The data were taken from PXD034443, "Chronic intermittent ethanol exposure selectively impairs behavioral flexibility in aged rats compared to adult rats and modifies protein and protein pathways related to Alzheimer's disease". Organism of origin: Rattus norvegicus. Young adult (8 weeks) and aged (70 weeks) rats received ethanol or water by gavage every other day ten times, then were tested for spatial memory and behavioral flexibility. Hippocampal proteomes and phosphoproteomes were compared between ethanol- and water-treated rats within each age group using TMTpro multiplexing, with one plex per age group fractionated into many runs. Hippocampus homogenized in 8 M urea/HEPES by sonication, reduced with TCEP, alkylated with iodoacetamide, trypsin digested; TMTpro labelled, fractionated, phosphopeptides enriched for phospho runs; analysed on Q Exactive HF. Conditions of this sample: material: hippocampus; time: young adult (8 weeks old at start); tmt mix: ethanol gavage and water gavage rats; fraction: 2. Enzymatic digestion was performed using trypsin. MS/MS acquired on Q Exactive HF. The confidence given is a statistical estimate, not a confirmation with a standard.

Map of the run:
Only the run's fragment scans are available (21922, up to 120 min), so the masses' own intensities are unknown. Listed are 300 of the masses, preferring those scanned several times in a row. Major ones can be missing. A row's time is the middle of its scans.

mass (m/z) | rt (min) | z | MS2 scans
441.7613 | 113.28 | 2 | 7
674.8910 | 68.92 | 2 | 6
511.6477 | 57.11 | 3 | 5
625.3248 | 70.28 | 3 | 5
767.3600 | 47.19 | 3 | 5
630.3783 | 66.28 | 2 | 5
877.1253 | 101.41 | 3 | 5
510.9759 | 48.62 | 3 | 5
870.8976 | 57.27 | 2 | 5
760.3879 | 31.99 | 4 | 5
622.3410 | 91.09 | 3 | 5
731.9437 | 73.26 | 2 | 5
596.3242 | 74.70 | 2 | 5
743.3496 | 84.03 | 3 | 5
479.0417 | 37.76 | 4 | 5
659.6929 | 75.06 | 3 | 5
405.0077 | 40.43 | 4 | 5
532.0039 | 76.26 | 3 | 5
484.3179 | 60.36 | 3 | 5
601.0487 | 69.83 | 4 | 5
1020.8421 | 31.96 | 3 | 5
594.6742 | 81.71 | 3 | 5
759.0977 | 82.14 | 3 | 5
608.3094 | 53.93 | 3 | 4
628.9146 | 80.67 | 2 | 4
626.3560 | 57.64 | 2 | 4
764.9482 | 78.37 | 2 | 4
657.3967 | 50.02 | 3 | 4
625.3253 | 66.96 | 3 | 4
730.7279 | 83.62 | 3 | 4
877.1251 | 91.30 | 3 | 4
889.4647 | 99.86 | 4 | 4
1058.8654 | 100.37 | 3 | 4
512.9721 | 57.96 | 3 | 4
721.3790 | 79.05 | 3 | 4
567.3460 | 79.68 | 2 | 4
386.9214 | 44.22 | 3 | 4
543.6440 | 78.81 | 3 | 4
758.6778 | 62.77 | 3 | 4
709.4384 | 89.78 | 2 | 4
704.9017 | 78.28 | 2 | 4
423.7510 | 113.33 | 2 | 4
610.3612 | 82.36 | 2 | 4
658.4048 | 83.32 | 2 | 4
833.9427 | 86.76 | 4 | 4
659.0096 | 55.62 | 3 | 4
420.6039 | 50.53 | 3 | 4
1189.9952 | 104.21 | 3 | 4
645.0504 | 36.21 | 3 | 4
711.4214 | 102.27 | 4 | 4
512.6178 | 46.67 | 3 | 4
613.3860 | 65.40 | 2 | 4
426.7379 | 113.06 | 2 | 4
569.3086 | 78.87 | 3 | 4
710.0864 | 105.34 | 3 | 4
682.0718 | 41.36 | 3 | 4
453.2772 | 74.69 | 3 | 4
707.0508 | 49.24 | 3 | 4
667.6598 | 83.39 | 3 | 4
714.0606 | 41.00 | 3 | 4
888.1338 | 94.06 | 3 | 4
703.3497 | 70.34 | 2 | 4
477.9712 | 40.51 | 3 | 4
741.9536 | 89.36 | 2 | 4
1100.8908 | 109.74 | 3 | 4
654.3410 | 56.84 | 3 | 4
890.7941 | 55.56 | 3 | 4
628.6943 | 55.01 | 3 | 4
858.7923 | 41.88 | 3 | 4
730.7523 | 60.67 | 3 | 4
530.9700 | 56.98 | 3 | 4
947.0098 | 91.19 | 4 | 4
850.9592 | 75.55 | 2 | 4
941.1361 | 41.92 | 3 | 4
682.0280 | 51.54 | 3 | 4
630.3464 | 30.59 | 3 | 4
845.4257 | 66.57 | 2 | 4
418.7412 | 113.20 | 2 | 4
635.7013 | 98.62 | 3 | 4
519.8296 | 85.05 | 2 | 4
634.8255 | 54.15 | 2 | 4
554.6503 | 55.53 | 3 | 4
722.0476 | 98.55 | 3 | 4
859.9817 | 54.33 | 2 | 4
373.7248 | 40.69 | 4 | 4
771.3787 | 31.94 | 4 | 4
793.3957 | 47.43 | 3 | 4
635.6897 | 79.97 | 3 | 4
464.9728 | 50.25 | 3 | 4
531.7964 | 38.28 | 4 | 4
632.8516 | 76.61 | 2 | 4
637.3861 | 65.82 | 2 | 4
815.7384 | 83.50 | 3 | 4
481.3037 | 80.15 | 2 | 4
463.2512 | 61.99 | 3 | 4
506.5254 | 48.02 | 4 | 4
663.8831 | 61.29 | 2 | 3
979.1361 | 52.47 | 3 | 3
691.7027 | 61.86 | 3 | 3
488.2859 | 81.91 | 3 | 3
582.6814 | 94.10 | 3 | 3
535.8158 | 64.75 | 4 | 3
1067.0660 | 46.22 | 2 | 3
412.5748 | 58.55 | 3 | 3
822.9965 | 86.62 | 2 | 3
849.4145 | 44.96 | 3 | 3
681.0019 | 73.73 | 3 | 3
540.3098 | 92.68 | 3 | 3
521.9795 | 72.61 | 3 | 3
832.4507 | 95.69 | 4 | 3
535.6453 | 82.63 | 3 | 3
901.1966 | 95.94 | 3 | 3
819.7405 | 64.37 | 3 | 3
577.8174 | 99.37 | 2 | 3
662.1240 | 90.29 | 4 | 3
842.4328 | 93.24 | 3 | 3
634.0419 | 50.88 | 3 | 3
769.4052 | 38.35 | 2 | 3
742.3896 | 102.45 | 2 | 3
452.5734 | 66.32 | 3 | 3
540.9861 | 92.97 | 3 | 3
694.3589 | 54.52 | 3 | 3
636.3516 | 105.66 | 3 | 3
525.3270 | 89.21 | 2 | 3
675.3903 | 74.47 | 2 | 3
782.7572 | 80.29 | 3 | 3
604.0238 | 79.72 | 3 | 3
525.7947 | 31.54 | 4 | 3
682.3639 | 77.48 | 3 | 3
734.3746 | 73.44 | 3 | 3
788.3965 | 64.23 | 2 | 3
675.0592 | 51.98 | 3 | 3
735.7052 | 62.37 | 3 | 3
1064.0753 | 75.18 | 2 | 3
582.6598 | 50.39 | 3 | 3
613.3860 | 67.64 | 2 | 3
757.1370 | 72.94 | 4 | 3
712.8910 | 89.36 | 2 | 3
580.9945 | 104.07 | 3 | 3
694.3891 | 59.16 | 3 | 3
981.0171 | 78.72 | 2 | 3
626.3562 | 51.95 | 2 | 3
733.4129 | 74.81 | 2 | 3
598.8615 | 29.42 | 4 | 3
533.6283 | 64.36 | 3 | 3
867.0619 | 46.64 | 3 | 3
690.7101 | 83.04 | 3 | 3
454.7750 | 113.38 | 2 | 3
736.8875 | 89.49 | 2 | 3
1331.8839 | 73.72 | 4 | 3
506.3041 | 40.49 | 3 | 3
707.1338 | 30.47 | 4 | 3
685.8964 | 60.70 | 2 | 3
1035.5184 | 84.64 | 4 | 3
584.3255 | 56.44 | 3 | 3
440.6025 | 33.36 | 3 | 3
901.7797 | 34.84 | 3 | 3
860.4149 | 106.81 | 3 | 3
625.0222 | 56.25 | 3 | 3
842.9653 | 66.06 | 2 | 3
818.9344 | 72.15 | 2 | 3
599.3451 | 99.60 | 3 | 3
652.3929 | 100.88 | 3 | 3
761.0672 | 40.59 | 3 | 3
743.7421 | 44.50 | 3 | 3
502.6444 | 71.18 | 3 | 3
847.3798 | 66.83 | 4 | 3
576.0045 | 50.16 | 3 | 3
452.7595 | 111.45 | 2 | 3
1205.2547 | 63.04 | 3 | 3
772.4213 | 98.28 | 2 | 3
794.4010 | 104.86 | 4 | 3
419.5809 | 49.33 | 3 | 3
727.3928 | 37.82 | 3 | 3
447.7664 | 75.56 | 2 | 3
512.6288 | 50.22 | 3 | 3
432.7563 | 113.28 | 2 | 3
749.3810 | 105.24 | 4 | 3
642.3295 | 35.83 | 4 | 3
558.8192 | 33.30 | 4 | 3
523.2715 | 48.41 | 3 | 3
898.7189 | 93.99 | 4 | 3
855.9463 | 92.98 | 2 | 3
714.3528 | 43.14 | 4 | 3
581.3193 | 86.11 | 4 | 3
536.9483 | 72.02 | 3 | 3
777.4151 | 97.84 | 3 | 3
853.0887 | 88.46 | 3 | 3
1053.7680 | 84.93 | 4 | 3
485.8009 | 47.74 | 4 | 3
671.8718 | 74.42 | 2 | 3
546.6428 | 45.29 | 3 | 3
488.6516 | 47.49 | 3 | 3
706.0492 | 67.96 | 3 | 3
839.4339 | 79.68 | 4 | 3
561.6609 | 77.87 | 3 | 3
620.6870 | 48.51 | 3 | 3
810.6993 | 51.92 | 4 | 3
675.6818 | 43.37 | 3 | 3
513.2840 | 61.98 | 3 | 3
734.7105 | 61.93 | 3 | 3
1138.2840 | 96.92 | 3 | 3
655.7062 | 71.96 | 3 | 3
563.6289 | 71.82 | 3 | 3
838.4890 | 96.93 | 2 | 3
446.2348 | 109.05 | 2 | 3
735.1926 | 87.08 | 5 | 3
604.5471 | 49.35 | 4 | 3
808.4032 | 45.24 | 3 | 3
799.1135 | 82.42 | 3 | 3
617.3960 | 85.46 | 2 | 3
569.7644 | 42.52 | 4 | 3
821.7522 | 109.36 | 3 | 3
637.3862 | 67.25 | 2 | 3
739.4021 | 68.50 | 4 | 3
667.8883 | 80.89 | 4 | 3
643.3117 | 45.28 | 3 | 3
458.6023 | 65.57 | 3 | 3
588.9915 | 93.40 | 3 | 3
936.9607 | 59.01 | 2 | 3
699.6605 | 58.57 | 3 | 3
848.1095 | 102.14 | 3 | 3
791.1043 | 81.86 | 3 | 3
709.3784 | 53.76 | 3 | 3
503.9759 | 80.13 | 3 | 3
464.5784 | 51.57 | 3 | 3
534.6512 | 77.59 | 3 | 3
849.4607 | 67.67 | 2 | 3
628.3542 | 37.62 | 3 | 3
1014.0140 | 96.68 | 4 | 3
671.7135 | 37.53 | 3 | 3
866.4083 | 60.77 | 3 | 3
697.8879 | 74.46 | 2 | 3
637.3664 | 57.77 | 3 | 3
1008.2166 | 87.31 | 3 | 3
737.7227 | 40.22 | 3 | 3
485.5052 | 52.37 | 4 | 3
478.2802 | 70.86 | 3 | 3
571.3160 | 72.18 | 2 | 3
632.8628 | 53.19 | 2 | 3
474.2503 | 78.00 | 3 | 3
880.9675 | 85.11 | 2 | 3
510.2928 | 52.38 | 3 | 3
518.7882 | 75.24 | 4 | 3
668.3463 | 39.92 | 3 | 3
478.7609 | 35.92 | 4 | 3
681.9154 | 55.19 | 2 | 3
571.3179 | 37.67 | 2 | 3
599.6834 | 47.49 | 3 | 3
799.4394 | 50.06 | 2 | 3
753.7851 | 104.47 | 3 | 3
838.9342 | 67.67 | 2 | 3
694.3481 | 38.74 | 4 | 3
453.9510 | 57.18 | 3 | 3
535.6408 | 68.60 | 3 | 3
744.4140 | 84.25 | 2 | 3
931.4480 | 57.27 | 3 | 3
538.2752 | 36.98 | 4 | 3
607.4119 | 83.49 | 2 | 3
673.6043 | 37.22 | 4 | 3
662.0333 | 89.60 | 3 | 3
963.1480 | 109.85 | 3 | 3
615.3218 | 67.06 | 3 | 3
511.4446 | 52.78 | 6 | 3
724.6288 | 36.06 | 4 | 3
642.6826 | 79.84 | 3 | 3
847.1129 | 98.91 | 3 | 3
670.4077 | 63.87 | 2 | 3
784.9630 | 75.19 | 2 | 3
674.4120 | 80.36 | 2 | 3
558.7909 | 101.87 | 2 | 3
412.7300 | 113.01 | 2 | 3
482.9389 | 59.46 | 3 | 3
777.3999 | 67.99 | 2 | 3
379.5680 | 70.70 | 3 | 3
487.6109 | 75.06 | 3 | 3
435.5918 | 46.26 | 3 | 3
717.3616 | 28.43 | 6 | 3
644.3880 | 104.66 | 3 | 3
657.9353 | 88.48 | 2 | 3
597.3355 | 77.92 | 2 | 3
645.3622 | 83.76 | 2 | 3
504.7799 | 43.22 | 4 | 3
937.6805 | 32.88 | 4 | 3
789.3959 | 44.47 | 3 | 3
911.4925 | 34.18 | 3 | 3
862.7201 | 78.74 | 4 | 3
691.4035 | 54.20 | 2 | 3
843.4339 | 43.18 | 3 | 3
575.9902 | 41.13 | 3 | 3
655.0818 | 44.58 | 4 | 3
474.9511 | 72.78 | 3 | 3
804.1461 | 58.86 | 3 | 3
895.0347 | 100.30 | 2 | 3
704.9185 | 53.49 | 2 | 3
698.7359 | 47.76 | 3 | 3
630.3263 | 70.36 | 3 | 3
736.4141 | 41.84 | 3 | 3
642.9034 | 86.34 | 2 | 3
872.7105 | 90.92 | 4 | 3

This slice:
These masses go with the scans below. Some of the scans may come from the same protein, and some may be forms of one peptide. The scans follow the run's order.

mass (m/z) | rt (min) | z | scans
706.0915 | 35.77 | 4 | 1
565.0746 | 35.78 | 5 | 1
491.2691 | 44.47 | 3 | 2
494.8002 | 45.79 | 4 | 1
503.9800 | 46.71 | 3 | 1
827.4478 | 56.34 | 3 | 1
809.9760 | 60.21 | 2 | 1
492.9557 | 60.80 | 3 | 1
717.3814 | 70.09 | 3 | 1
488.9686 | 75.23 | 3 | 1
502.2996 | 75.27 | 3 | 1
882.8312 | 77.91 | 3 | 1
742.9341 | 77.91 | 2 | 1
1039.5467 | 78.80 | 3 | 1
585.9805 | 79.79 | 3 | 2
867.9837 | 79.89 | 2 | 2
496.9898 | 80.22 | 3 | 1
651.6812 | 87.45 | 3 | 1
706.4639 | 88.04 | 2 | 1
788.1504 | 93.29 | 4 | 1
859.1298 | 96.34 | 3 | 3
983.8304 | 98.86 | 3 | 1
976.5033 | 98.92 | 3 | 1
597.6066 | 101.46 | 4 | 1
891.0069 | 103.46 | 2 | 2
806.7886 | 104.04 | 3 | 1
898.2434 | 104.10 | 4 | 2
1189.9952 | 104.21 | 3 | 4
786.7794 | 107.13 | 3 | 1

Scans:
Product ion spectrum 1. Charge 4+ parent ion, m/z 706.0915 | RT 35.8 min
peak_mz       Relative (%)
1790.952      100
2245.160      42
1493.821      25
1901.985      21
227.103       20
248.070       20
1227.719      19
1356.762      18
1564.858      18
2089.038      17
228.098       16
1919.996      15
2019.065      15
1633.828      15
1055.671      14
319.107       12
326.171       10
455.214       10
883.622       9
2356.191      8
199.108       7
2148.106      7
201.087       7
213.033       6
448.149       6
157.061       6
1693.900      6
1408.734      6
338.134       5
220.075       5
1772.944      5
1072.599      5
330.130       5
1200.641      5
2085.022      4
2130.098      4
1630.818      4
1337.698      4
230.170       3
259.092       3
Assigned peaks: y2 = 883.622; y4 = 1055.671; y6 = 1227.719; y7 = 1356.762; y8 = 1493.821; y9 = 1564.858; y10 = 1693.900; y11 = 1790.952; y12 = 1919.996; y13 = 2019.065; y14 = 2148.106; y15 = 2245.160; b2 = 248.070; b3 = 319.107; b4 = 448.149; y11-H2O = 1772.944; y12-H2O = 1901.985; y14-H2O = 2130.098; y16-H2O = 2356.191; a2 = 220.075; internal EP-CO = 199.108; internal AE = 201.087; internal EP = 227.103; internal EE = 259.092; internal PEV = 326.171; internal AEE = 330.130; internal EPEV = 455.214
Peptide: SC[Carbamidomethyl]AEEPEVEPEAHEGDGDK[TMTpro]K[TMTpro], confident
Protein: Hepatoma-derived growth factor (Hdgf, Q8VHK7)

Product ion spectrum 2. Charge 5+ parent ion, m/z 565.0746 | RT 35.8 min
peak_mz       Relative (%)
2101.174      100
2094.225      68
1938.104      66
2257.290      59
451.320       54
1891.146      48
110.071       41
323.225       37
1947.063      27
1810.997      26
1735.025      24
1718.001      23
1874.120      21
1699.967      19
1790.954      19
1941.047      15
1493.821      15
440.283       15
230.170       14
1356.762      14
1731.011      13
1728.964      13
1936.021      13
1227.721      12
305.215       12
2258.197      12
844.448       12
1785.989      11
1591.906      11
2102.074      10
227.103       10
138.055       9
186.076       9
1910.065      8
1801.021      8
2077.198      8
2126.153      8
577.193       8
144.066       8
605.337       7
The same neutral mass as scan 1, at another charge and at about the same time. The peaks in common include scan 1's y6, y7, y8 and y11.
Assigned peaks: y1 = 451.320; y6 = 1227.721; y7 = 1356.762; y8 = 1493.821; y11 = 1790.954; b5 = 577.193; Imm-H = 110.071; whole tag = 305.215
Peptide: SC[Carbamidomethyl]AEEPEVEPEAHEGDGDK[TMTpro]K[TMTpro], probable
Protein: Hepatoma-derived growth factor (Hdgf, Q8VHK7)

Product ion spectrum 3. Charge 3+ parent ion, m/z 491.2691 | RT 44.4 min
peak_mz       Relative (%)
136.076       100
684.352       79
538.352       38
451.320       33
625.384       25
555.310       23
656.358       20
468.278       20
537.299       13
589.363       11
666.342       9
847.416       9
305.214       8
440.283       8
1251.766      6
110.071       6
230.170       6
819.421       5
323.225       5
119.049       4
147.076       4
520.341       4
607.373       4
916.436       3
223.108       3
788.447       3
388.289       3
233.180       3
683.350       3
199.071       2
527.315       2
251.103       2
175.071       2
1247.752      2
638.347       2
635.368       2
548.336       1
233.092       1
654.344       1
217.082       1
Assigned peaks: y1 = 451.320; y2 = 538.352; y3 = 625.384; y4 = 788.447; b1 = 468.278; b2 = 555.310; b3 = 684.352; b4 = 847.416; y2-H2O = 520.341; y3-H2O = 607.373; b2-H2O = 537.299; b3-H2O = 666.342; b5-H2O = 916.436; a1 = 440.283; a2 = 527.315; a3 = 656.358; a4 = 819.421; internal SS-CO = 147.076; internal SS = 175.071; internal SE-H2O = 199.071; internal SE = 217.082; internal YS-CO = 223.108; internal YS-H2O = 233.092; internal YS = 251.103; Imm-Y = 136.076; whole tag = 305.214
Peptide: [TMTpro]-YSEYSSK[TMTpro], confident
Protein: Diacylglycerol kinase gamma (Dgkg, P49620)

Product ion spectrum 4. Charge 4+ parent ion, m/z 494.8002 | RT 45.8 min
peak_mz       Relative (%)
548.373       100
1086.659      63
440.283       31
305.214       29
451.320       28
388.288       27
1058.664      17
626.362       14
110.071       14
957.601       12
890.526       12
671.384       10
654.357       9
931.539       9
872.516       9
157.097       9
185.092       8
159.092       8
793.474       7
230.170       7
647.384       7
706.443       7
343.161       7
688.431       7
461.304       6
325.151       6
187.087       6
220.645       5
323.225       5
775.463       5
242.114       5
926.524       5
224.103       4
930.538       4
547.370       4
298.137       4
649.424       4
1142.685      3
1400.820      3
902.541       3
Assigned peaks: y1 = 451.320; y2 = 548.373; y3 = 649.424; y4 = 706.443; y5 = 793.474; y6 = 890.526; b2 = 654.357; b3 = 1086.659; y4-H2O = 688.431; y5-H2O = 775.463; y6-H2O = 872.516; a1 = 440.283; a2 = 626.362; a3 = 1058.664; internal PS-CO = 157.097; internal PS = 185.092; internal PSG-H2O = 224.103; internal PSG = 242.114; internal PSGT = 343.161; Imm-W = 159.092; whole tag = 305.214
Peptide: [TMTpro]-YWK[TMTpro]PSGTPK[TMTpro], confident
Protein: Monoglyceride lipase (Mgll, Q8R431)

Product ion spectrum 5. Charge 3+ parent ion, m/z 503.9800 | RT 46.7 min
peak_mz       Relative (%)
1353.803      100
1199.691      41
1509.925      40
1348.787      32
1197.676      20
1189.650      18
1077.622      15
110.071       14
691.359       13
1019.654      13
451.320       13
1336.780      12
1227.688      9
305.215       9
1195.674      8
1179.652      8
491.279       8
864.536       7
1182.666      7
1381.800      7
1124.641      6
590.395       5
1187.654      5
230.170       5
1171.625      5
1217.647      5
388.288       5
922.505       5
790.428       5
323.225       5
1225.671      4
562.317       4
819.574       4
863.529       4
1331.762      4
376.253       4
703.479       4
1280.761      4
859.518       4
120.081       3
Assigned peaks: y1 = 451.320; y4 = 819.574; y6 = 1019.654; b1 = 376.253; b2 = 491.279; b3 = 562.317; b4 = 691.359; b5 = 790.428; y2-NH3 = 590.395; y3-NH3 = 703.479; p = 1509.925; whole tag = 305.215
Peptide: [TMTpro]-ADAEVLRK[TMTpro], confident
Protein: Annexin A5 (Anxa5, P14668)

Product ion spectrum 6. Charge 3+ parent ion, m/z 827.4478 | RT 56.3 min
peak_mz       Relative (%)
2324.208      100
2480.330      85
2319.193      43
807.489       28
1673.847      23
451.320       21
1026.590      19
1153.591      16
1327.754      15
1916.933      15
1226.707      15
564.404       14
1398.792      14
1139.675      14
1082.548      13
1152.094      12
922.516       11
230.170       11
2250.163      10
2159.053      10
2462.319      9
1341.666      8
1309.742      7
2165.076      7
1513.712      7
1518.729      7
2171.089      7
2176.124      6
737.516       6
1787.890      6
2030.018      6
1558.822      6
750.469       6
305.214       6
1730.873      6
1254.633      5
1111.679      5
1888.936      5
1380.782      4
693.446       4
Assigned peaks: y1 = 451.320; y2 = 564.404; y3 = 693.446; y4 = 750.469; y5 = 807.489; y6 = 922.516; y7 = 1082.548; y8 = 1153.591; y9 = 1254.633; y10 = 1341.666; b1 = 737.516; b3 = 1026.590; b4 = 1139.675; b5 = 1226.707; b6 = 1327.754; b7 = 1398.792; b8 = 1558.822; b9 = 1673.847; b10 = 1730.873; b11 = 1787.890; b12 = 1916.933; b13 = 2030.018; b6-H2O = 1309.742; b7-H2O = 1380.782; a4 = 1111.679; a12 = 1888.936; p = 2480.330; whole tag = 305.214
Peptide: [TMTpro]-K[TMTpro]C[Carbamidomethyl]ELSTAC[Carbamidomethyl]DGGELK[TMTpro], confident
Protein: Diacylglycerol kinase gamma (Dgkg, P49620)

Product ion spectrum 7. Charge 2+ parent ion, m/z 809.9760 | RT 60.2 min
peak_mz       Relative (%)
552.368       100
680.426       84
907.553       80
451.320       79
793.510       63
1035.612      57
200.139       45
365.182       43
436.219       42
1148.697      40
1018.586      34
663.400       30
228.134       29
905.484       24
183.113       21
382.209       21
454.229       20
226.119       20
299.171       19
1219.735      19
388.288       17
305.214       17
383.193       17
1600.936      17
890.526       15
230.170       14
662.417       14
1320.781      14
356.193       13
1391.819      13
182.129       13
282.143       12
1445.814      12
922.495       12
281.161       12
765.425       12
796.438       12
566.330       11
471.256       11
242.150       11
Assigned peaks: y1 = 451.320; y2 = 552.368; y3 = 680.426; y4 = 793.510; y5 = 907.553; y6 = 1035.612; y7 = 1148.697; y8 = 1219.735; y9 = 1320.781; y10 = 1391.819; b2 = 228.134; b3 = 299.171; b5 = 471.256; y3-H2O = 662.417; y3-NH3 = 663.400; y5-NH3 = 890.526; y6-NH3 = 1018.586; b3-H2O = 281.161; b3-NH3 = 282.143; b4-H2O = 382.209; b4-NH3 = 383.193; b5-NH3 = 454.229; b6-H2O = 566.330; b9-NH3 = 922.495; a2 = 200.139; internal LQ = 242.150; internal LQN = 356.193; whole tag = 305.214
Peptide: QVATALQNLQTK[TMTpro], confident
Protein: Vinculin (Vcl, P85972)

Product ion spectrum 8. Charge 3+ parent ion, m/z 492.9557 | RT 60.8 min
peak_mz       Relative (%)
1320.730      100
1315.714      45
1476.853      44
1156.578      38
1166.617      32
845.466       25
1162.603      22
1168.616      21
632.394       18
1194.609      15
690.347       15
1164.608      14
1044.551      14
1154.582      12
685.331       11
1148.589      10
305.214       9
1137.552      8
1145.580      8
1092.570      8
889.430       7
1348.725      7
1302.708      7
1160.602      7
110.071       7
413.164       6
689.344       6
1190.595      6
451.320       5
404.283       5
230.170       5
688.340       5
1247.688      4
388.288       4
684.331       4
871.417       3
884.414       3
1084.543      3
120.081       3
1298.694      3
Assigned peaks: none
Peptide: not identified

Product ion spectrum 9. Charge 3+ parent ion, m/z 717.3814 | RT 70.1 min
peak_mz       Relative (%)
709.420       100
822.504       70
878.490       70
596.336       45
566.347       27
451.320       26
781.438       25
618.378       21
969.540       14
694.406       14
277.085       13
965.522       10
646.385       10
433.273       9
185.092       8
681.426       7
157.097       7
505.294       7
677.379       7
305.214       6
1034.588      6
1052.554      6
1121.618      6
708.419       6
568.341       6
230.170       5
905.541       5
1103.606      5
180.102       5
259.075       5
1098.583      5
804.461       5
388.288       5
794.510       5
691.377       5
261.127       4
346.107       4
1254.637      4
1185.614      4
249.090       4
Assigned peaks: y1 = 451.320; y2 = 566.347; y3 = 694.406; y4 = 781.438; y5 = 878.490; y6 = 965.522; y7 = 1052.554; b2 = 433.273; b3 = 596.336; b4 = 709.420; b5 = 822.504; b6 = 969.540; b7 = 1098.583; b8 = 1185.614; y3-NH3 = 677.379; b6-CH4SO = 905.541; b7-CH4SO = 1034.588; b8-CH4SO = 1121.618; b9-H2O = 1254.637; a3 = 568.341; a4 = 681.426; a5 = 794.510; internal SP-CO = 157.097; internal SP = 185.092; internal M[Oxidation]E-CO = 249.090; internal M[Oxidation]E-H2O = 259.075; internal LM[Oxidation] = 261.127; internal M[Oxidation]E = 277.085; whole tag = 305.214
Peptide: [TMTpro]-GAYLLM[Oxidation]ESSPSQDK[TMTpro], confident
Protein: Monoglyceride lipase (Mgll, Q8R431)

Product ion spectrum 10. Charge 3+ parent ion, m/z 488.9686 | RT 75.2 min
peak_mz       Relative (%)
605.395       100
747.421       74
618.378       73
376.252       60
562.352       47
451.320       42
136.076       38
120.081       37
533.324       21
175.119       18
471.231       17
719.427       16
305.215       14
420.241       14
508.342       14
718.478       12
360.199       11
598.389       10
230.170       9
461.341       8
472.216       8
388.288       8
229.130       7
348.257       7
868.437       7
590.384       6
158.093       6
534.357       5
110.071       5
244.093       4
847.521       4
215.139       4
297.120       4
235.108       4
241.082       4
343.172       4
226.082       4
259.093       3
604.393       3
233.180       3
Assigned peaks: y1 = 451.320; y2 = 534.357; y3 = 605.395; y4 = 718.478; y5 = 847.521; b1 = 376.252; b3 = 618.378; b4 = 747.421; a1 = 348.257; a2 = 461.341; a3 = 590.384; a4 = 719.427; internal EE-H2O = 241.082; internal EE = 259.093; whole tag = 305.215
Peptide: [TMTpro]-ALEELAT[Dehydrated]K[TMTpro], probable
Protein: Tubulin polymerization-promoting protein family member 3 (Tppp3, Q5PPN5)

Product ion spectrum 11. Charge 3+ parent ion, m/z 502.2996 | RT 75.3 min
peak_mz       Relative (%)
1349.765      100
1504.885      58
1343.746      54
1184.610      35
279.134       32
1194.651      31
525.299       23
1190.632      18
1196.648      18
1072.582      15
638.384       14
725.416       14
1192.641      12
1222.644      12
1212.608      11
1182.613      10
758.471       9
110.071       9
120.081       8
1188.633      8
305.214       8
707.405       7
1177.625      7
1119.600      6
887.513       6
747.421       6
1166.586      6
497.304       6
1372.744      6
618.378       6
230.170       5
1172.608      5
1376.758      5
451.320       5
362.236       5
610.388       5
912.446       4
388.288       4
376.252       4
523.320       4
Assigned peaks: none
Peptide: unassigned

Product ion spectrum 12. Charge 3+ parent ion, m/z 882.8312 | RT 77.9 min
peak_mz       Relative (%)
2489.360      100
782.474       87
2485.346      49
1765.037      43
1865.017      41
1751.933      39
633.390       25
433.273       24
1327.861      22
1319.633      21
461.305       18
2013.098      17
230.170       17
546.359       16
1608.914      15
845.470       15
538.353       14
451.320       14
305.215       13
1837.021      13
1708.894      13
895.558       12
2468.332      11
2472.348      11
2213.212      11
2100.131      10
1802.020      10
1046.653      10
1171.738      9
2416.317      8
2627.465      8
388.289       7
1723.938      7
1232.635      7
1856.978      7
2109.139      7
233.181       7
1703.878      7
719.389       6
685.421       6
Assigned peaks: y1 = 451.320; y2 = 538.353; y3 = 685.421; y4 = 782.474; y5 = 895.558; y6 = 1327.861; y10 = 1802.020; b1 = 433.273; b2 = 546.359; b3 = 633.390; b5 = 845.470; b9 = 1319.633; b10 = 1751.933; b11 = 1865.017; b13 = 2109.139; a10 = 1723.938; a11 = 1837.021; whole tag = 305.215
Peptide: [TMTpro]-QLSPDTEEDK[TMTpro]LPFSK[TMTpro], confident
Protein: Kinase suppressor of ras 2 (Ksr2, M0RBD3)

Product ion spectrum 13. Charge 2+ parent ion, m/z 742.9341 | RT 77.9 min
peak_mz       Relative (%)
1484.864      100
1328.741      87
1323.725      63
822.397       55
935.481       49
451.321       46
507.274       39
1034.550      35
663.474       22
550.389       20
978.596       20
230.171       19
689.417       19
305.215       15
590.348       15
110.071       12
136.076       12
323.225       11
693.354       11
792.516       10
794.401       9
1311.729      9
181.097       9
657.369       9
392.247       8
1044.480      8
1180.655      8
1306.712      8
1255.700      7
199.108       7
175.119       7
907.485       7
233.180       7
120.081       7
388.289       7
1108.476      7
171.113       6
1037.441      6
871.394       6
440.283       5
Assigned peaks: y1 = 451.321; y2 = 550.389; y3 = 663.474; y4 = 792.516; y5 = 978.596; b1 = 392.247; b2 = 507.274; b3 = 693.354; b4 = 822.397; b5 = 935.481; b6 = 1034.550; a4 = 794.401; a5 = 907.485; p = 1484.864; whole tag = 305.215
Peptide: [TMTpro]-SDWELVK[TMTpro], confident
Protein: Sortilin-related VPS10 domain containing receptor 2 (Sorcs2, D3ZW09)

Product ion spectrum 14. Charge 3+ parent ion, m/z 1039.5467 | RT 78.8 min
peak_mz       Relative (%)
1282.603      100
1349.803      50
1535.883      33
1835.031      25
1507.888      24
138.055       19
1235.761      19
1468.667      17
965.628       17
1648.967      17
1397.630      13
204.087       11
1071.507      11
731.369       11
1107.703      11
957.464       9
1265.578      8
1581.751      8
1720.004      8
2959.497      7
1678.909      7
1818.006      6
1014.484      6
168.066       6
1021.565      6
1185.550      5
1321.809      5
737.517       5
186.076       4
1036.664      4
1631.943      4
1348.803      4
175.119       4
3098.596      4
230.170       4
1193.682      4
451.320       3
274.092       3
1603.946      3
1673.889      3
Assigned peaks: y1 = 175.119; y6 = 731.369; y8 = 957.464; y9 = 1014.484; y10 = 1071.507; y11 = 1185.550; y12 = 1282.603; y13 = 1397.630; y14 = 1468.667; y15 = 1581.751; b1 = 737.517; b3 = 965.628; b4 = 1036.664; b5 = 1107.703; b6 = 1235.761; b7 = 1349.803; b8 = 1535.883; b9 = 1648.967; b10 = 1720.004; b11 = 1835.031; y12-NH3 = 1265.578; b9-NH3 = 1631.943; b11-NH3 = 1818.006; a7 = 1321.809; a8 = 1507.888
Peptide: [TMTpro]-K[TMTpro]IDAAQNWLADPNGGPEGEEQIR, confident
Protein: Vinculin (Vcl, P85972)

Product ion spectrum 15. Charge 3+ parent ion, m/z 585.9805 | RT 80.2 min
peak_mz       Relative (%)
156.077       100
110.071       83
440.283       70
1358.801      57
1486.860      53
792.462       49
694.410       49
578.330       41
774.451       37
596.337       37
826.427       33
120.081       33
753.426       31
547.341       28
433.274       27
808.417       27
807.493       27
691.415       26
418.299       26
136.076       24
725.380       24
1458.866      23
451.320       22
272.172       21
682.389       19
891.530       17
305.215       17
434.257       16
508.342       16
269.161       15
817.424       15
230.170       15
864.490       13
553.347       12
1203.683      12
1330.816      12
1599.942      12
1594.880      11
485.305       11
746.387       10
Assigned peaks: y2 = 272.172; y6 = 746.387; y7 = 817.424; b1 = 433.274; b2 = 596.337; b3 = 725.380; b4 = 826.427; y5-CH4SO = 553.347; y6-CH4SO = 682.389; y7-CH4SO = 753.426; b2-H2O = 578.330; b4-H2O = 808.417; Imm-Y = 136.076; whole tag = 305.215
Peptide: [TMTpro]-QYETLAEM[Oxidation]VVPR, confident
Protein: V-type proton ATPase subunit C 1 (Atp6v1c1, Q5FVI6)

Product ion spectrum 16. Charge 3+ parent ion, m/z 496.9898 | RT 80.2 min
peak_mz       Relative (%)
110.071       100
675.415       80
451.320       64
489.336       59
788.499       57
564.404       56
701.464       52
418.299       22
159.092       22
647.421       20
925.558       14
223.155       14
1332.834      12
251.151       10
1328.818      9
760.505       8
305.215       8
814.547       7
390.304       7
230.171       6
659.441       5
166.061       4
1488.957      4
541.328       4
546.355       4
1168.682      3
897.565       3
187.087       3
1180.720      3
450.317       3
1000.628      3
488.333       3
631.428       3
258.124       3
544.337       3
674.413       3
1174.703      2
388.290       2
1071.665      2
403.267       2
Assigned peaks: y1 = 451.320; y2 = 564.404; y3 = 701.464; y4 = 814.547; y5 = 1000.628; y6 = 1071.665; b1 = 418.299; b2 = 489.336; b3 = 675.415; b4 = 788.499; b5 = 925.558; a1 = 390.304; a3 = 647.421; a4 = 760.505; a5 = 897.565; p = 1488.957; internal IH-CO = 223.155; internal IH = 251.151; internal AW = 258.124; Imm-H = 110.071; Imm-W = 159.092; whole tag = 305.215
Peptide: [TMTpro]-IAWIHIK[TMTpro], confident
Protein: V-type proton ATPase subunit C 1 (Atp6v1c1, Q5FVI6) (or a close relative)

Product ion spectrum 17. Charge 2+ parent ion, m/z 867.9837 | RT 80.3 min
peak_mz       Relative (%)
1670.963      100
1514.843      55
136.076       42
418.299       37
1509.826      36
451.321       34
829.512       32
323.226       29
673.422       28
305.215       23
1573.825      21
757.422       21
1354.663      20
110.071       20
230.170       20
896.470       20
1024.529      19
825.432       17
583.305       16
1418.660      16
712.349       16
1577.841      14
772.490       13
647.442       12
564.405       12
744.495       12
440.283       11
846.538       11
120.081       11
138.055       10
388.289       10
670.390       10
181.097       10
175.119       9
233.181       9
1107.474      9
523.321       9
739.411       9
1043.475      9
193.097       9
Assigned peaks: y1 = 451.321; y2 = 564.405; b2 = 583.305; b3 = 712.349; b4 = 825.432; b5 = 896.470; b6 = 1024.529; y3-CH4SO = 647.442; y5-CH4SO = 846.538; a1 = 440.283; Imm-Y = 136.076; whole tag = 305.215
Peptide: [TMTpro]-YDELAQM[Oxidation]LK[TMTpro], confident
Protein: Monoglyceride lipase (Mgll, Q8R431)

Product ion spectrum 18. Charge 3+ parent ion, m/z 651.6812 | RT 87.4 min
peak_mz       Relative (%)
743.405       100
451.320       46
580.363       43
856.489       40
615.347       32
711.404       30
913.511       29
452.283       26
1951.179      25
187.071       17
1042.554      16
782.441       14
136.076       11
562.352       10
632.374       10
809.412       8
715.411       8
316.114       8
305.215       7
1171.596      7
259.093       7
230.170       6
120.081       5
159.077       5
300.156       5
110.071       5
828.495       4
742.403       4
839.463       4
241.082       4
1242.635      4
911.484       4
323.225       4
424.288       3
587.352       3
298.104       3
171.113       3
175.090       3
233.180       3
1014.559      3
Assigned peaks: y1 = 451.320; y2 = 580.363; y3 = 711.404; y4 = 782.441; y5 = 911.484; b1 = 452.283; b2 = 615.347; b3 = 743.405; b4 = 856.489; b5 = 913.511; b6 = 1042.554; b7 = 1171.596; b8 = 1242.635; y2-H2O = 562.352; b4-NH3 = 839.463; a1 = 424.288; a2 = 587.352; a3 = 715.411; a4 = 828.495; a6 = 1014.559; internal GE-CO = 159.077; internal LG = 171.113; internal GE = 187.071; internal EE-H2O = 241.082; internal EE = 259.093; internal GEE-H2O = 298.104; internal LGE = 300.156; internal GEE = 316.114; Imm-F = 120.081; Imm-Y = 136.076; whole tag = 305.215
Peptide: [TMTpro]-FYQLGEEAMEK[TMTpro], confident
Protein: Potassium voltage-gated channel subfamily A member 3 (Kcna3, P15384)

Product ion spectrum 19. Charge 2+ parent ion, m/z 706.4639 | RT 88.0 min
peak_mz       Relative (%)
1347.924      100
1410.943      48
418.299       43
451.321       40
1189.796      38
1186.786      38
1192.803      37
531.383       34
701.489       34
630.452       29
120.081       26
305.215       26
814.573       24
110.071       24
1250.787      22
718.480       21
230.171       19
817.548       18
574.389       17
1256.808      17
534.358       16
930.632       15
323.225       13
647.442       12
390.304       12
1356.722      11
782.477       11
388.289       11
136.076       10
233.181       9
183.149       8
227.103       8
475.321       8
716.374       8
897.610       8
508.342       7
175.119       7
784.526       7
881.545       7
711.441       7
Assigned peaks: y1 = 451.321; y3 = 711.441; y4 = 782.477; y5 = 881.545; b1 = 418.299; b2 = 531.383; b3 = 630.452; b4 = 701.489; b5 = 814.573; y2-CH4SO = 534.358; y3-CH4SO = 647.442; y4-CH4SO = 718.480; y5-CH4SO = 817.548; y6-CH4SO = 930.632; b6-CH4SO = 897.610; a1 = 390.304; whole tag = 305.215
Peptide: [TMTpro]-LIVALM[Oxidation]K[TMTpro], probable; or [TMTpro]-IIVAIM[Oxidation]K[TMTpro], unlikely; or [TMTpro]-ILVALM[Oxidation]K[TMTpro], unlikely
These differ only by I and L, which have the same mass.
Protein: Annexin A5 (Anxa5, P14668)

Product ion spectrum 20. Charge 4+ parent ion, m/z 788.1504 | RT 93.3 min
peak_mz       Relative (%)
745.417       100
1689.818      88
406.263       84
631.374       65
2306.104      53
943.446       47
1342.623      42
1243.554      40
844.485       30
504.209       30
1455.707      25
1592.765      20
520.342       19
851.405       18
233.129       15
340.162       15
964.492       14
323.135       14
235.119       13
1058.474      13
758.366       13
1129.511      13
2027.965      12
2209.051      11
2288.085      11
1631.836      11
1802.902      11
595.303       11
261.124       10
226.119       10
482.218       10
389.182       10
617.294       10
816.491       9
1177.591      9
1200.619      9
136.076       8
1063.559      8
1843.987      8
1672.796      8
Assigned peaks: y3 = 482.218; y4 = 595.303; y5 = 758.366; y7 = 943.446; y8 = 1058.474; y9 = 1129.511; y10 = 1243.554; y11 = 1342.623; y12 = 1455.707; y13 = 1592.765; y14 = 1689.818; y15 = 1802.902; y18 = 2209.051; y19 = 2306.104; b1 = 406.263; b3 = 631.374; b4 = 745.417; b5 = 844.485; y14-NH3 = 1672.796; y17-H2O = 2027.965; y19-H2O = 2288.085; a5 = 816.491; internal PQ = 226.119; internal PY-CO = 233.129; internal PH = 235.119; internal PY = 261.124; internal PQN = 340.162; internal PYQ = 389.182; internal PYQD = 504.209; internal PYQDL = 617.294; Imm-Y = 136.076
Peptide: [TMTpro]-TPQNVPYQDLPHLVNADGQYLFC[Carbamidomethyl]R, confident
Protein: Monoglyceride lipase (Mgll, Q8R431)

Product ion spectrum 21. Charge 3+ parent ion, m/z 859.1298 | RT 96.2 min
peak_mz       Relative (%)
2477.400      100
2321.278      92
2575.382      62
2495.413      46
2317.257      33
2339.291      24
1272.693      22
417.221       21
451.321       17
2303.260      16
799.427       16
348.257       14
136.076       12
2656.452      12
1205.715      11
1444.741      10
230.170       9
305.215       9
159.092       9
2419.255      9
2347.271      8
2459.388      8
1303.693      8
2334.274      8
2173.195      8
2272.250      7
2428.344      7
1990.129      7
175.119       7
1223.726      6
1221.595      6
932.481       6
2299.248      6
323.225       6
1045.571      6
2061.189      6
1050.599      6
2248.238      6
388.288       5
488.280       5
Assigned peaks: y1 = 175.119; y3 = 417.221; y8 = 932.481; y9 = 1045.571; y12 = 1272.693; y14 = 1444.741; y16 = 1990.129; b7 = 1303.693; b3-H3PO4 = 488.280; b7-H3PO4 = 1205.715; b16-H3PO4 = 2061.189; p = 2575.382; whole tag = 305.215
Peptide: [TMTpro]-GGS[Phospho]LK[TMTpro]GDIGGLTSVLDNQR, probable
Protein: Voltage-dependent R-type calcium channel subunit alpha-1E (Cacna1e, Q07652)

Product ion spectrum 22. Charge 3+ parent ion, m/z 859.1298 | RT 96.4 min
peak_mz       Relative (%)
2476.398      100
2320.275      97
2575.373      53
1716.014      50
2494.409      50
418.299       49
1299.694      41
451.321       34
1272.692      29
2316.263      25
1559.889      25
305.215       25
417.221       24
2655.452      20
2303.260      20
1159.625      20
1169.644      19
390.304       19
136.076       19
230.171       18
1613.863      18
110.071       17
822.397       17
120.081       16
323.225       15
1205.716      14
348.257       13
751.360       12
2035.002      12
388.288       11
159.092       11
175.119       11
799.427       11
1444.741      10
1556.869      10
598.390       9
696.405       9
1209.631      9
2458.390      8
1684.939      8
The same precursor as scan 21 and at about the same time. Shared peaks include scan 21's y1, y3, y12 and y14.
Assigned peaks: y1 = 175.119; y3 = 417.221; y12 = 1272.692; y14 = 1444.741; b7-H3PO4 = 1205.716; p = 2575.373; whole tag = 305.215
Peptide: [TMTpro]-GGS[Phospho]LK[TMTpro]GDIGGLTSVLDNQR, probable
Protein: Voltage-dependent R-type calcium channel subunit alpha-1E (Cacna1e, Q07652)

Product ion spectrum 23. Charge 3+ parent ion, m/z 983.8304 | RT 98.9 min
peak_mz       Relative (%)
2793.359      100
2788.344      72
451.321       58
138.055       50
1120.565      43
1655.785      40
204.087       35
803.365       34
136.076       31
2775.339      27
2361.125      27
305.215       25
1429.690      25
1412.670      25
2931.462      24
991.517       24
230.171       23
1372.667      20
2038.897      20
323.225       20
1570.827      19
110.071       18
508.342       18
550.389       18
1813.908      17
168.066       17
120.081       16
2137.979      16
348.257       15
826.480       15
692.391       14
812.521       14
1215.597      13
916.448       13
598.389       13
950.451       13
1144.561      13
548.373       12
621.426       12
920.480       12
Assigned peaks: y1 = 451.321; y2 = 598.389; y4 = 812.521; y12 = 1813.908; b4 = 692.391; b15 = 2038.897; b16 = 2137.979; Imm-F = 120.081; Imm-Y = 136.076; whole tag = 305.215
Peptide: [TMTpro]-SSNVLSEDQDSYLC[Carbamidomethyl]NVTLFK[TMTpro] + a sodium ion in place of a proton (+21.982 Da) (site open), possible
Protein: V-type proton ATPase subunit C 1 (Atp6v1c1, Q5FVI6), if the peptide is right

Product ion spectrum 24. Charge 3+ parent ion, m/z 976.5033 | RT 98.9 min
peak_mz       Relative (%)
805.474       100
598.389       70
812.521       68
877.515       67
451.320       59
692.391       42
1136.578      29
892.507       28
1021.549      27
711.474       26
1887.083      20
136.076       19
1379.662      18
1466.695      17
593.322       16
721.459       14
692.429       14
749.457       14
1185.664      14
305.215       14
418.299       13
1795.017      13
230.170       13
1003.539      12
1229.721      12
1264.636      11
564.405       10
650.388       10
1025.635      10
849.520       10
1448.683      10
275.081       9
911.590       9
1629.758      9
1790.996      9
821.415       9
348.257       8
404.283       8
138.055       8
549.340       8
Assigned peaks: y1 = 451.320; y2 = 598.389; y3 = 711.474; y4 = 812.521; y5 = 911.590; y6 = 1025.635; y7 = 1185.664; b3 = 593.322; b4 = 692.391; b5 = 805.474; b6 = 892.507; b7 = 1021.549; b8 = 1136.578; b9 = 1264.636; b10 = 1379.662; b11 = 1466.695; b12 = 1629.758; b7-H2O = 1003.539; b11-H2O = 1448.683; internal C[Carbamidomethyl]N = 275.081; Imm-Y = 136.076; whole tag = 305.215
Peptide: [TMTpro]-SSNVLSEDQDSYLC[Carbamidomethyl]NVTLFK[TMTpro], confident
Protein: V-type proton ATPase subunit C 1 (Atp6v1c1, Q5FVI6)

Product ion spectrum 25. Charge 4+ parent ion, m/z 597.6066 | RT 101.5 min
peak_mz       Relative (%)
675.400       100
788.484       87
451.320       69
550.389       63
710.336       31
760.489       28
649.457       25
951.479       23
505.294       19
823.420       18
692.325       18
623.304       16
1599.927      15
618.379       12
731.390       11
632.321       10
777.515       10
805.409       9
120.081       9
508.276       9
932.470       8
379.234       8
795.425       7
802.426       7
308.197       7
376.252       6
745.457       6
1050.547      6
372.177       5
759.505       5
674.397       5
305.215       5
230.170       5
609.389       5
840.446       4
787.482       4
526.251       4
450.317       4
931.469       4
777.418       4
Assigned peaks: y1 = 451.320; y2 = 550.389; y3 = 649.457; y4 = 777.515; y12 = 1599.927; b1 = 376.252; b2 = 505.294; b3 = 618.379; b4 = 675.400; b5 = 788.484; y4-H2O = 759.505; y4-NH3 = 760.489; internal LPP = 308.197; internal PPLA = 379.234; internal PPLAE = 508.276; internal PLAED = 526.251; internal PPLAED = 623.304; whole tag = 305.215
Peptide: [TMTpro]-AELGLPPLAEDSIQVVK[TMTpro], confident
Protein: Striatin interacting protein 2 (Strip2, A0A8I6G7M4)

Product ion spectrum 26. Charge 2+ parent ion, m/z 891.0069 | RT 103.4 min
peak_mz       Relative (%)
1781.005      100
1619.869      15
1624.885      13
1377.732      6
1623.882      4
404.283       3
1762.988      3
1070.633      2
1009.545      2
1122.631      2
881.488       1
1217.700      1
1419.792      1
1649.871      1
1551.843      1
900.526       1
Assigned peaks: y8 = 900.526; y10 = 1070.633; y11 = 1217.700; y12 = 1377.732; b1 = 404.283; b5 = 881.488; b6 = 1009.545; b7 = 1122.631; p = 1781.005
Peptide: [TMTpro]-VC[Carbamidomethyl]FGIQLLNAVSR, probable
Protein: Monoglyceride lipase (Mgll, Q8R431)

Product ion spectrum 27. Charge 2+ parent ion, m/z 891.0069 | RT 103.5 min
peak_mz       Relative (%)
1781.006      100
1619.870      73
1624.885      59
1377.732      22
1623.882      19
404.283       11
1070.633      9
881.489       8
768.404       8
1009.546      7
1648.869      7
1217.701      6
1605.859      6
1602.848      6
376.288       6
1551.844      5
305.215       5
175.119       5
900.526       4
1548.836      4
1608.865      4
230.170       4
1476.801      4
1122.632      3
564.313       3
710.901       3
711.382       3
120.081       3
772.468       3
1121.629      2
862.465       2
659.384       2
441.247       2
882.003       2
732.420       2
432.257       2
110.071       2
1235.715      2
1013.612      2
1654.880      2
Same precursor as scan 26 and at about the same time. Shared peaks include scan 26's b1, b5, b6, b7, y8, y10, y11 and y12.
Assigned peaks: y1 = 175.119; y4 = 432.257; y6 = 659.384; y7 = 772.468; y8 = 900.526; y9 = 1013.612; y10 = 1070.633; y11 = 1217.701; y12 = 1377.732; b1 = 404.283; b2 = 564.313; b3 = 711.382; b4 = 768.404; b5 = 881.489; b6 = 1009.546; b7 = 1122.632; b8 = 1235.715; a1 = 376.288; p-H2O 2+ = 882.003; p = 1781.006; Imm-F = 120.081; whole tag = 305.215
Peptide: [TMTpro]-VC[Carbamidomethyl]FGIQLLNAVSR, confident
Protein: Monoglyceride lipase (Mgll, Q8R431)

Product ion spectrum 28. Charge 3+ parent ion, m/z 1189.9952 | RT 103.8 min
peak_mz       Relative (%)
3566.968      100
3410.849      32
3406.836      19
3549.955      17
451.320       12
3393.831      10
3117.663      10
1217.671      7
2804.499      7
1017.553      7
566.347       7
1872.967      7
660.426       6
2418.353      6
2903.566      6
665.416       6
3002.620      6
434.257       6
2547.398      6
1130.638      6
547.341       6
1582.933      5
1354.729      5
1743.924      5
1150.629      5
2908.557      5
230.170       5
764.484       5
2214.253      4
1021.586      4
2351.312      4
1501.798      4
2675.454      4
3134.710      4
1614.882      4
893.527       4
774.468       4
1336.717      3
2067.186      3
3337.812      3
Assigned peaks: y1 = 451.320; y2 = 566.347; y3 = 665.416; y4 = 764.484; y5 = 893.527; y6 = 1021.586; y7 = 1150.629; y8 = 1582.933; y12 = 2067.186; y13 = 2214.253; y14 = 2351.312; y19 = 2908.557; y21 = 3134.710; b1 = 434.257; b2 = 547.341; b3 = 660.426; b4 = 774.468; b6 = 1017.553; b7 = 1130.638; b8 = 1217.671; b9 = 1354.729; b10 = 1501.798; b11 = 1614.882; b12 = 1743.924; b13 = 1872.967; b15 = 2418.353; b16 = 2547.398; b17 = 2675.454; b18 = 2804.499; b19 = 2903.566; b20 = 3002.620; b21 = 3117.663; b9-H2O = 1336.717
Peptide: [TMTpro]-ELINNELSHFLEEIK[TMTpro]EQEVVDK[TMTpro], confident
Protein: Protein S100-B (S100b, P04631)

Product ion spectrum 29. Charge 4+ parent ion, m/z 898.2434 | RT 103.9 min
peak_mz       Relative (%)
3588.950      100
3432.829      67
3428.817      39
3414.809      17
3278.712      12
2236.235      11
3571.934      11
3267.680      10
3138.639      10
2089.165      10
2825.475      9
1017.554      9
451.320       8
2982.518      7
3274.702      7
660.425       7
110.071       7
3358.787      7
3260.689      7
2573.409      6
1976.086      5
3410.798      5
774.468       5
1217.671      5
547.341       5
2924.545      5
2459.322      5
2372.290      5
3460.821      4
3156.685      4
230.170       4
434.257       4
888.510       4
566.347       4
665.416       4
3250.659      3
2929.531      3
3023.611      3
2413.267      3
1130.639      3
Relative to scan 28, this peptide measures about 21.98 Da heavier. Shared peaks include scan 28's b3, b4, b6, b7, b8, y1, y2 and y3. Shifted by that mass: scan 28's y12 to 2089.165, y13 to 2236.235, y21 to 3156.685.
Assigned peaks: y1 = 451.320; y2 = 566.347; y3 = 665.416; y11 = 1976.086; y12 = 2089.165; y13 = 2236.235; y16 = 2573.409; y21 = 3156.685; b1 = 434.257; b2 = 547.341; b3 = 660.425; b4 = 774.468; b5 = 888.510; b6 = 1017.554; b7 = 1130.639; b8 = 1217.671; Imm-H = 110.071
Peptide: [TMTpro]-ELINNELSHFLEEIK[TMTpro]EQEVVDK[TMTpro], carrying a sodium ion in place of a proton (+21.982 Da) at an undetermined site, probable
Protein: Protein S100-B (S100b, P04631)

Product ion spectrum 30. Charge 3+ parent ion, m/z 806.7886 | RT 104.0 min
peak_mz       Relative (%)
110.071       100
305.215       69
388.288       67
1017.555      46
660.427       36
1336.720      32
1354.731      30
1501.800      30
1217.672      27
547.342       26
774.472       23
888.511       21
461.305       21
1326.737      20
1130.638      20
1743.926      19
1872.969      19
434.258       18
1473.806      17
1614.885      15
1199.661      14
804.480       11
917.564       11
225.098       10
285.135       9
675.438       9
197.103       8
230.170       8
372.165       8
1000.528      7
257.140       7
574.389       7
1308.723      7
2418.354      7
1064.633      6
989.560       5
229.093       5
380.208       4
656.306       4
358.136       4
Compared with scan 28, this peptide measures about 1149.62 Da lighter. The peaks in common include that scan's b4, b6, b7, b8, b9, b10, b11 and b12. Moved by the same mass: scan 28's y12 to 917.564 (y5 here), y13 to 1064.633 (y6 here).
Assigned peaks: y3 = 675.438; y4 = 804.480; y5 = 917.564; y6 = 1064.633; b1 = 434.258; b2 = 547.342; b3 = 660.427; b4 = 774.472; b5 = 888.511; b6 = 1017.555; b7 = 1130.638; b8 = 1217.672; b9 = 1354.731; b10 = 1501.800; b11 = 1614.885; b12 = 1743.926; b6-NH3 = 1000.528; b8-H2O = 1199.661; b9-H2O = 1336.720; a6 = 989.560; a9 = 1326.737; a10 = 1473.806; p = 2418.354; internal SH-CO = 197.103; internal SH = 225.098; internal NN = 229.093; internal HF-CO = 257.140; internal HF = 285.135; internal NNE = 358.136; internal SHF = 372.165; Imm-H = 110.071; whole tag = 305.215
Peptide: [TMTpro]-ELINNELSHFLEE[Dehydrated]IK[TMTpro], likely; or [TMTpro]-ELINNELSHFLE[Dehydrated]EIK[TMTpro], unlikely
Positional isomers that this scan does not fully resolve.
Protein: Protein S100-B (S100b, P04631)

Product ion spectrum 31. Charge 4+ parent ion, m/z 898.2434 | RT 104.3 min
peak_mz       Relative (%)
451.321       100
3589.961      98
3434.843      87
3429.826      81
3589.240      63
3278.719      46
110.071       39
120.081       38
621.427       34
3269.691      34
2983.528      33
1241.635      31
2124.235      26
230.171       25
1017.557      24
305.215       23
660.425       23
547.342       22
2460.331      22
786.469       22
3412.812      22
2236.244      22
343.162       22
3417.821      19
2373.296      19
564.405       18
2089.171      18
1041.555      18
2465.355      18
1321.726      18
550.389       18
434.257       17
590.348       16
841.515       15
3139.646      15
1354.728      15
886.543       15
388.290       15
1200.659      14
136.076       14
Assigned peaks: y1 = 451.321; y12 = 2089.171; y13 = 2236.244; y14 = 2373.296; y15 = 2460.331; b1 = 434.257; b2 = 547.342; b3 = 660.425; b6 = 1017.557; b9 = 1354.728; b21 = 3139.646; p = 3589.961; Imm-H = 110.071; Imm-F = 120.081; whole tag = 305.215
Peptide: [TMTpro]-ELINNELSHFLEEIK[TMTpro]EQEVVDK[TMTpro], carrying a sodium ion in place of a proton (+21.982 Da) at an undetermined site, possible
Protein: Protein S100-B (S100b, P04631), if the peptide is right

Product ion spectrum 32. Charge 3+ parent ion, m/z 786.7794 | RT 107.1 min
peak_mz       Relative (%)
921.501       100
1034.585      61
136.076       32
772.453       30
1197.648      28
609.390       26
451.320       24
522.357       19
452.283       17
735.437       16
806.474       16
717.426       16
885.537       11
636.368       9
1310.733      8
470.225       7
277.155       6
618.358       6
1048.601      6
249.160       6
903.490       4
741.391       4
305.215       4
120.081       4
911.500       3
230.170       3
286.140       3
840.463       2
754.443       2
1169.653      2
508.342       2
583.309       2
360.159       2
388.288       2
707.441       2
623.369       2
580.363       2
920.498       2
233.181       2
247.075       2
Assigned peaks: y1 = 451.320; y2 = 522.357; y3 = 609.390; y4 = 772.453; y5 = 885.537; y6 = 1048.601; b1 = 452.283; b3 = 636.368; b4 = 735.437; b5 = 806.474; b6 = 921.501; b7 = 1034.585; b8 = 1197.648; b9 = 1310.733; y4-H2O = 754.443; b3-H2O = 618.358; b4-H2O = 717.426; b6-H2O = 903.490; a4 = 707.441; a8 = 1169.653; internal LY-CO = 249.160; internal LY = 277.155; internal VAD = 286.140; internal PSVAD = 470.225; internal PSVADL = 583.309; Imm-F = 120.081; Imm-Y = 136.076; whole tag = 305.215
Peptide: [TMTpro]-FPSVADLYLYLYSAK[TMTpro], confident
Protein: Glycine--tRNA ligase (Gars1, Q5I0G4)

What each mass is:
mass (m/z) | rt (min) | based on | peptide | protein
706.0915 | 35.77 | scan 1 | SC[Carbamidomethyl]AEEPEVEPEAHEGDGDK[TMTpro]K[TMTpro] | Hdgf
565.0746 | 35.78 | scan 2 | SC[Carbamidomethyl]AEEPEVEPEAHEGDGDK[TMTpro]K[TMTpro] | Hdgf
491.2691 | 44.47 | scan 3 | [TMTpro]-YSEYSSK[TMTpro] | Dgkg
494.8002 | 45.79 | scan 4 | [TMTpro]-YWK[TMTpro]PSGTPK[TMTpro] | Mgll
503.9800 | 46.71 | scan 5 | [TMTpro]-ADAEVLRK[TMTpro] | Anxa5
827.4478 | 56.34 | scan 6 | [TMTpro]-K[TMTpro]C[Carbamidomethyl]ELSTAC[Carbamidomethyl]DGGELK[TMTpro] | Dgkg
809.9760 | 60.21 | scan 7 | QVATALQNLQTK[TMTpro] | Vcl
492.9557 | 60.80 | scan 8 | no label | -
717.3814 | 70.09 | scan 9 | [TMTpro]-GAYLLM[Oxidation]ESSPSQDK[TMTpro] | Mgll
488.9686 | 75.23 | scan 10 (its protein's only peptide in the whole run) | [TMTpro]-ALEELAT[Dehydrated]K[TMTpro] | Tppp3 (rests on one peptide)
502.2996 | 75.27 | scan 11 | no label | -
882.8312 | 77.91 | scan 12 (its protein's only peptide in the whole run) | [TMTpro]-QLSPDTEEDK[TMTpro]LPFSK[TMTpro] | Ksr2 (rests on one peptide)
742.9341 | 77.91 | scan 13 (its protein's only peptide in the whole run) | [TMTpro]-SDWELVK[TMTpro] | Sorcs2 (rests on one peptide)
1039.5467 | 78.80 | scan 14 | [TMTpro]-K[TMTpro]IDAAQNWLADPNGGPEGEEQIR | Vcl
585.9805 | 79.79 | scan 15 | [TMTpro]-QYETLAEM[Oxidation]VVPR | Atp6v1c1
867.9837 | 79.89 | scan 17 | [TMTpro]-YDELAQM[Oxidation]LK[TMTpro] | Mgll
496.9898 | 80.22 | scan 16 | [TMTpro]-IAWIHIK[TMTpro] | Atp6v1c1 (or a close relative)
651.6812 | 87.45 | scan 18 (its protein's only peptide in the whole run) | [TMTpro]-FYQLGEEAMEK[TMTpro] | Kcna3 (rests on one peptide)
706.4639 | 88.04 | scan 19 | [TMTpro]-LIVALM[Oxidation]K[TMTpro] | Anxa5
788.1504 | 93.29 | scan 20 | [TMTpro]-TPQNVPYQDLPHLVNADGQYLFC[Carbamidomethyl]R | Mgll
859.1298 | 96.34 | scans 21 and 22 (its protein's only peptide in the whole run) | [TMTpro]-GGS[Phospho]LK[TMTpro]GDIGGLTSVLDNQR | Cacna1e (rests on one peptide)
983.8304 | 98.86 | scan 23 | [TMTpro]-SSNVLSEDQDSYLC[Carbamidomethyl]NVTLFK[TMTpro] + a sodium ion in place of a proton (+21.982 Da) (site open) (only a guess) | Atp6v1c1, if the peptide is right
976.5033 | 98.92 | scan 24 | [TMTpro]-SSNVLSEDQDSYLC[Carbamidomethyl]NVTLFK[TMTpro] | Atp6v1c1
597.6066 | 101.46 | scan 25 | [TMTpro]-AELGLPPLAEDSIQVVK[TMTpro] | Strip2
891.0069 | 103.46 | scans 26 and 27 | [TMTpro]-VC[Carbamidomethyl]FGIQLLNAVSR | Mgll
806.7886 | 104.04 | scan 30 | [TMTpro]-ELINNELSHFLEE[Dehydrated]IK[TMTpro] (site uncertain) | S100b
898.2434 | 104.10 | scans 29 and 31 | [TMTpro]-ELINNELSHFLEEIK[TMTpro]EQEVVDK[TMTpro] with a sodium ion in place of a proton (+21.982 Da) (unlocalised) | S100b
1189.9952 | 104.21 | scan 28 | [TMTpro]-ELINNELSHFLEEIK[TMTpro]EQEVVDK[TMTpro] | S100b
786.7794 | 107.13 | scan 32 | [TMTpro]-FPSVADLYLYLYSAK[TMTpro] | Gars1

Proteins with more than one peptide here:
- Scans 3 and 6: 2 peptides of Diacylglycerol kinase gamma (Dgkg, P49620). These scans cover residues 20-26 and 373-386 of its 788 residues.
- Scans 4, 9, 17, 20, 26 and 27: 5 peptides of Monoglyceride lipase (Mgll, Q8R431). These scans cover residues 10-42, 58-66, 207-219 and 246-259 of its 303 residues.
- Scans 5 and 19: 2 peptides of Annexin A5 (Anxa5, P14668). These scans cover residues 17-24 and 78-84 of its 319 residues.
- Scans 7 and 14: 2 peptides of Vinculin (Vcl, P85972). These scans cover residues 387-409 and 465-476 of its 1066 residues.
- Scans 15, 16 and 24: 3 peptides of V-type proton ATPase subunit C 1 (Atp6v1c1, Q5FVI6). These scans cover residues 200-231 and 292-298 of its 382 residues. 1 of the peptides could also come from a close relative. Scan 23 may belong here too.
- Scans 28, 29 and 30: 2 peptides of Protein S100-B (S100b, P04631). These scans cover residues 35-56 of its 92 residues. Scan 31 may belong here too.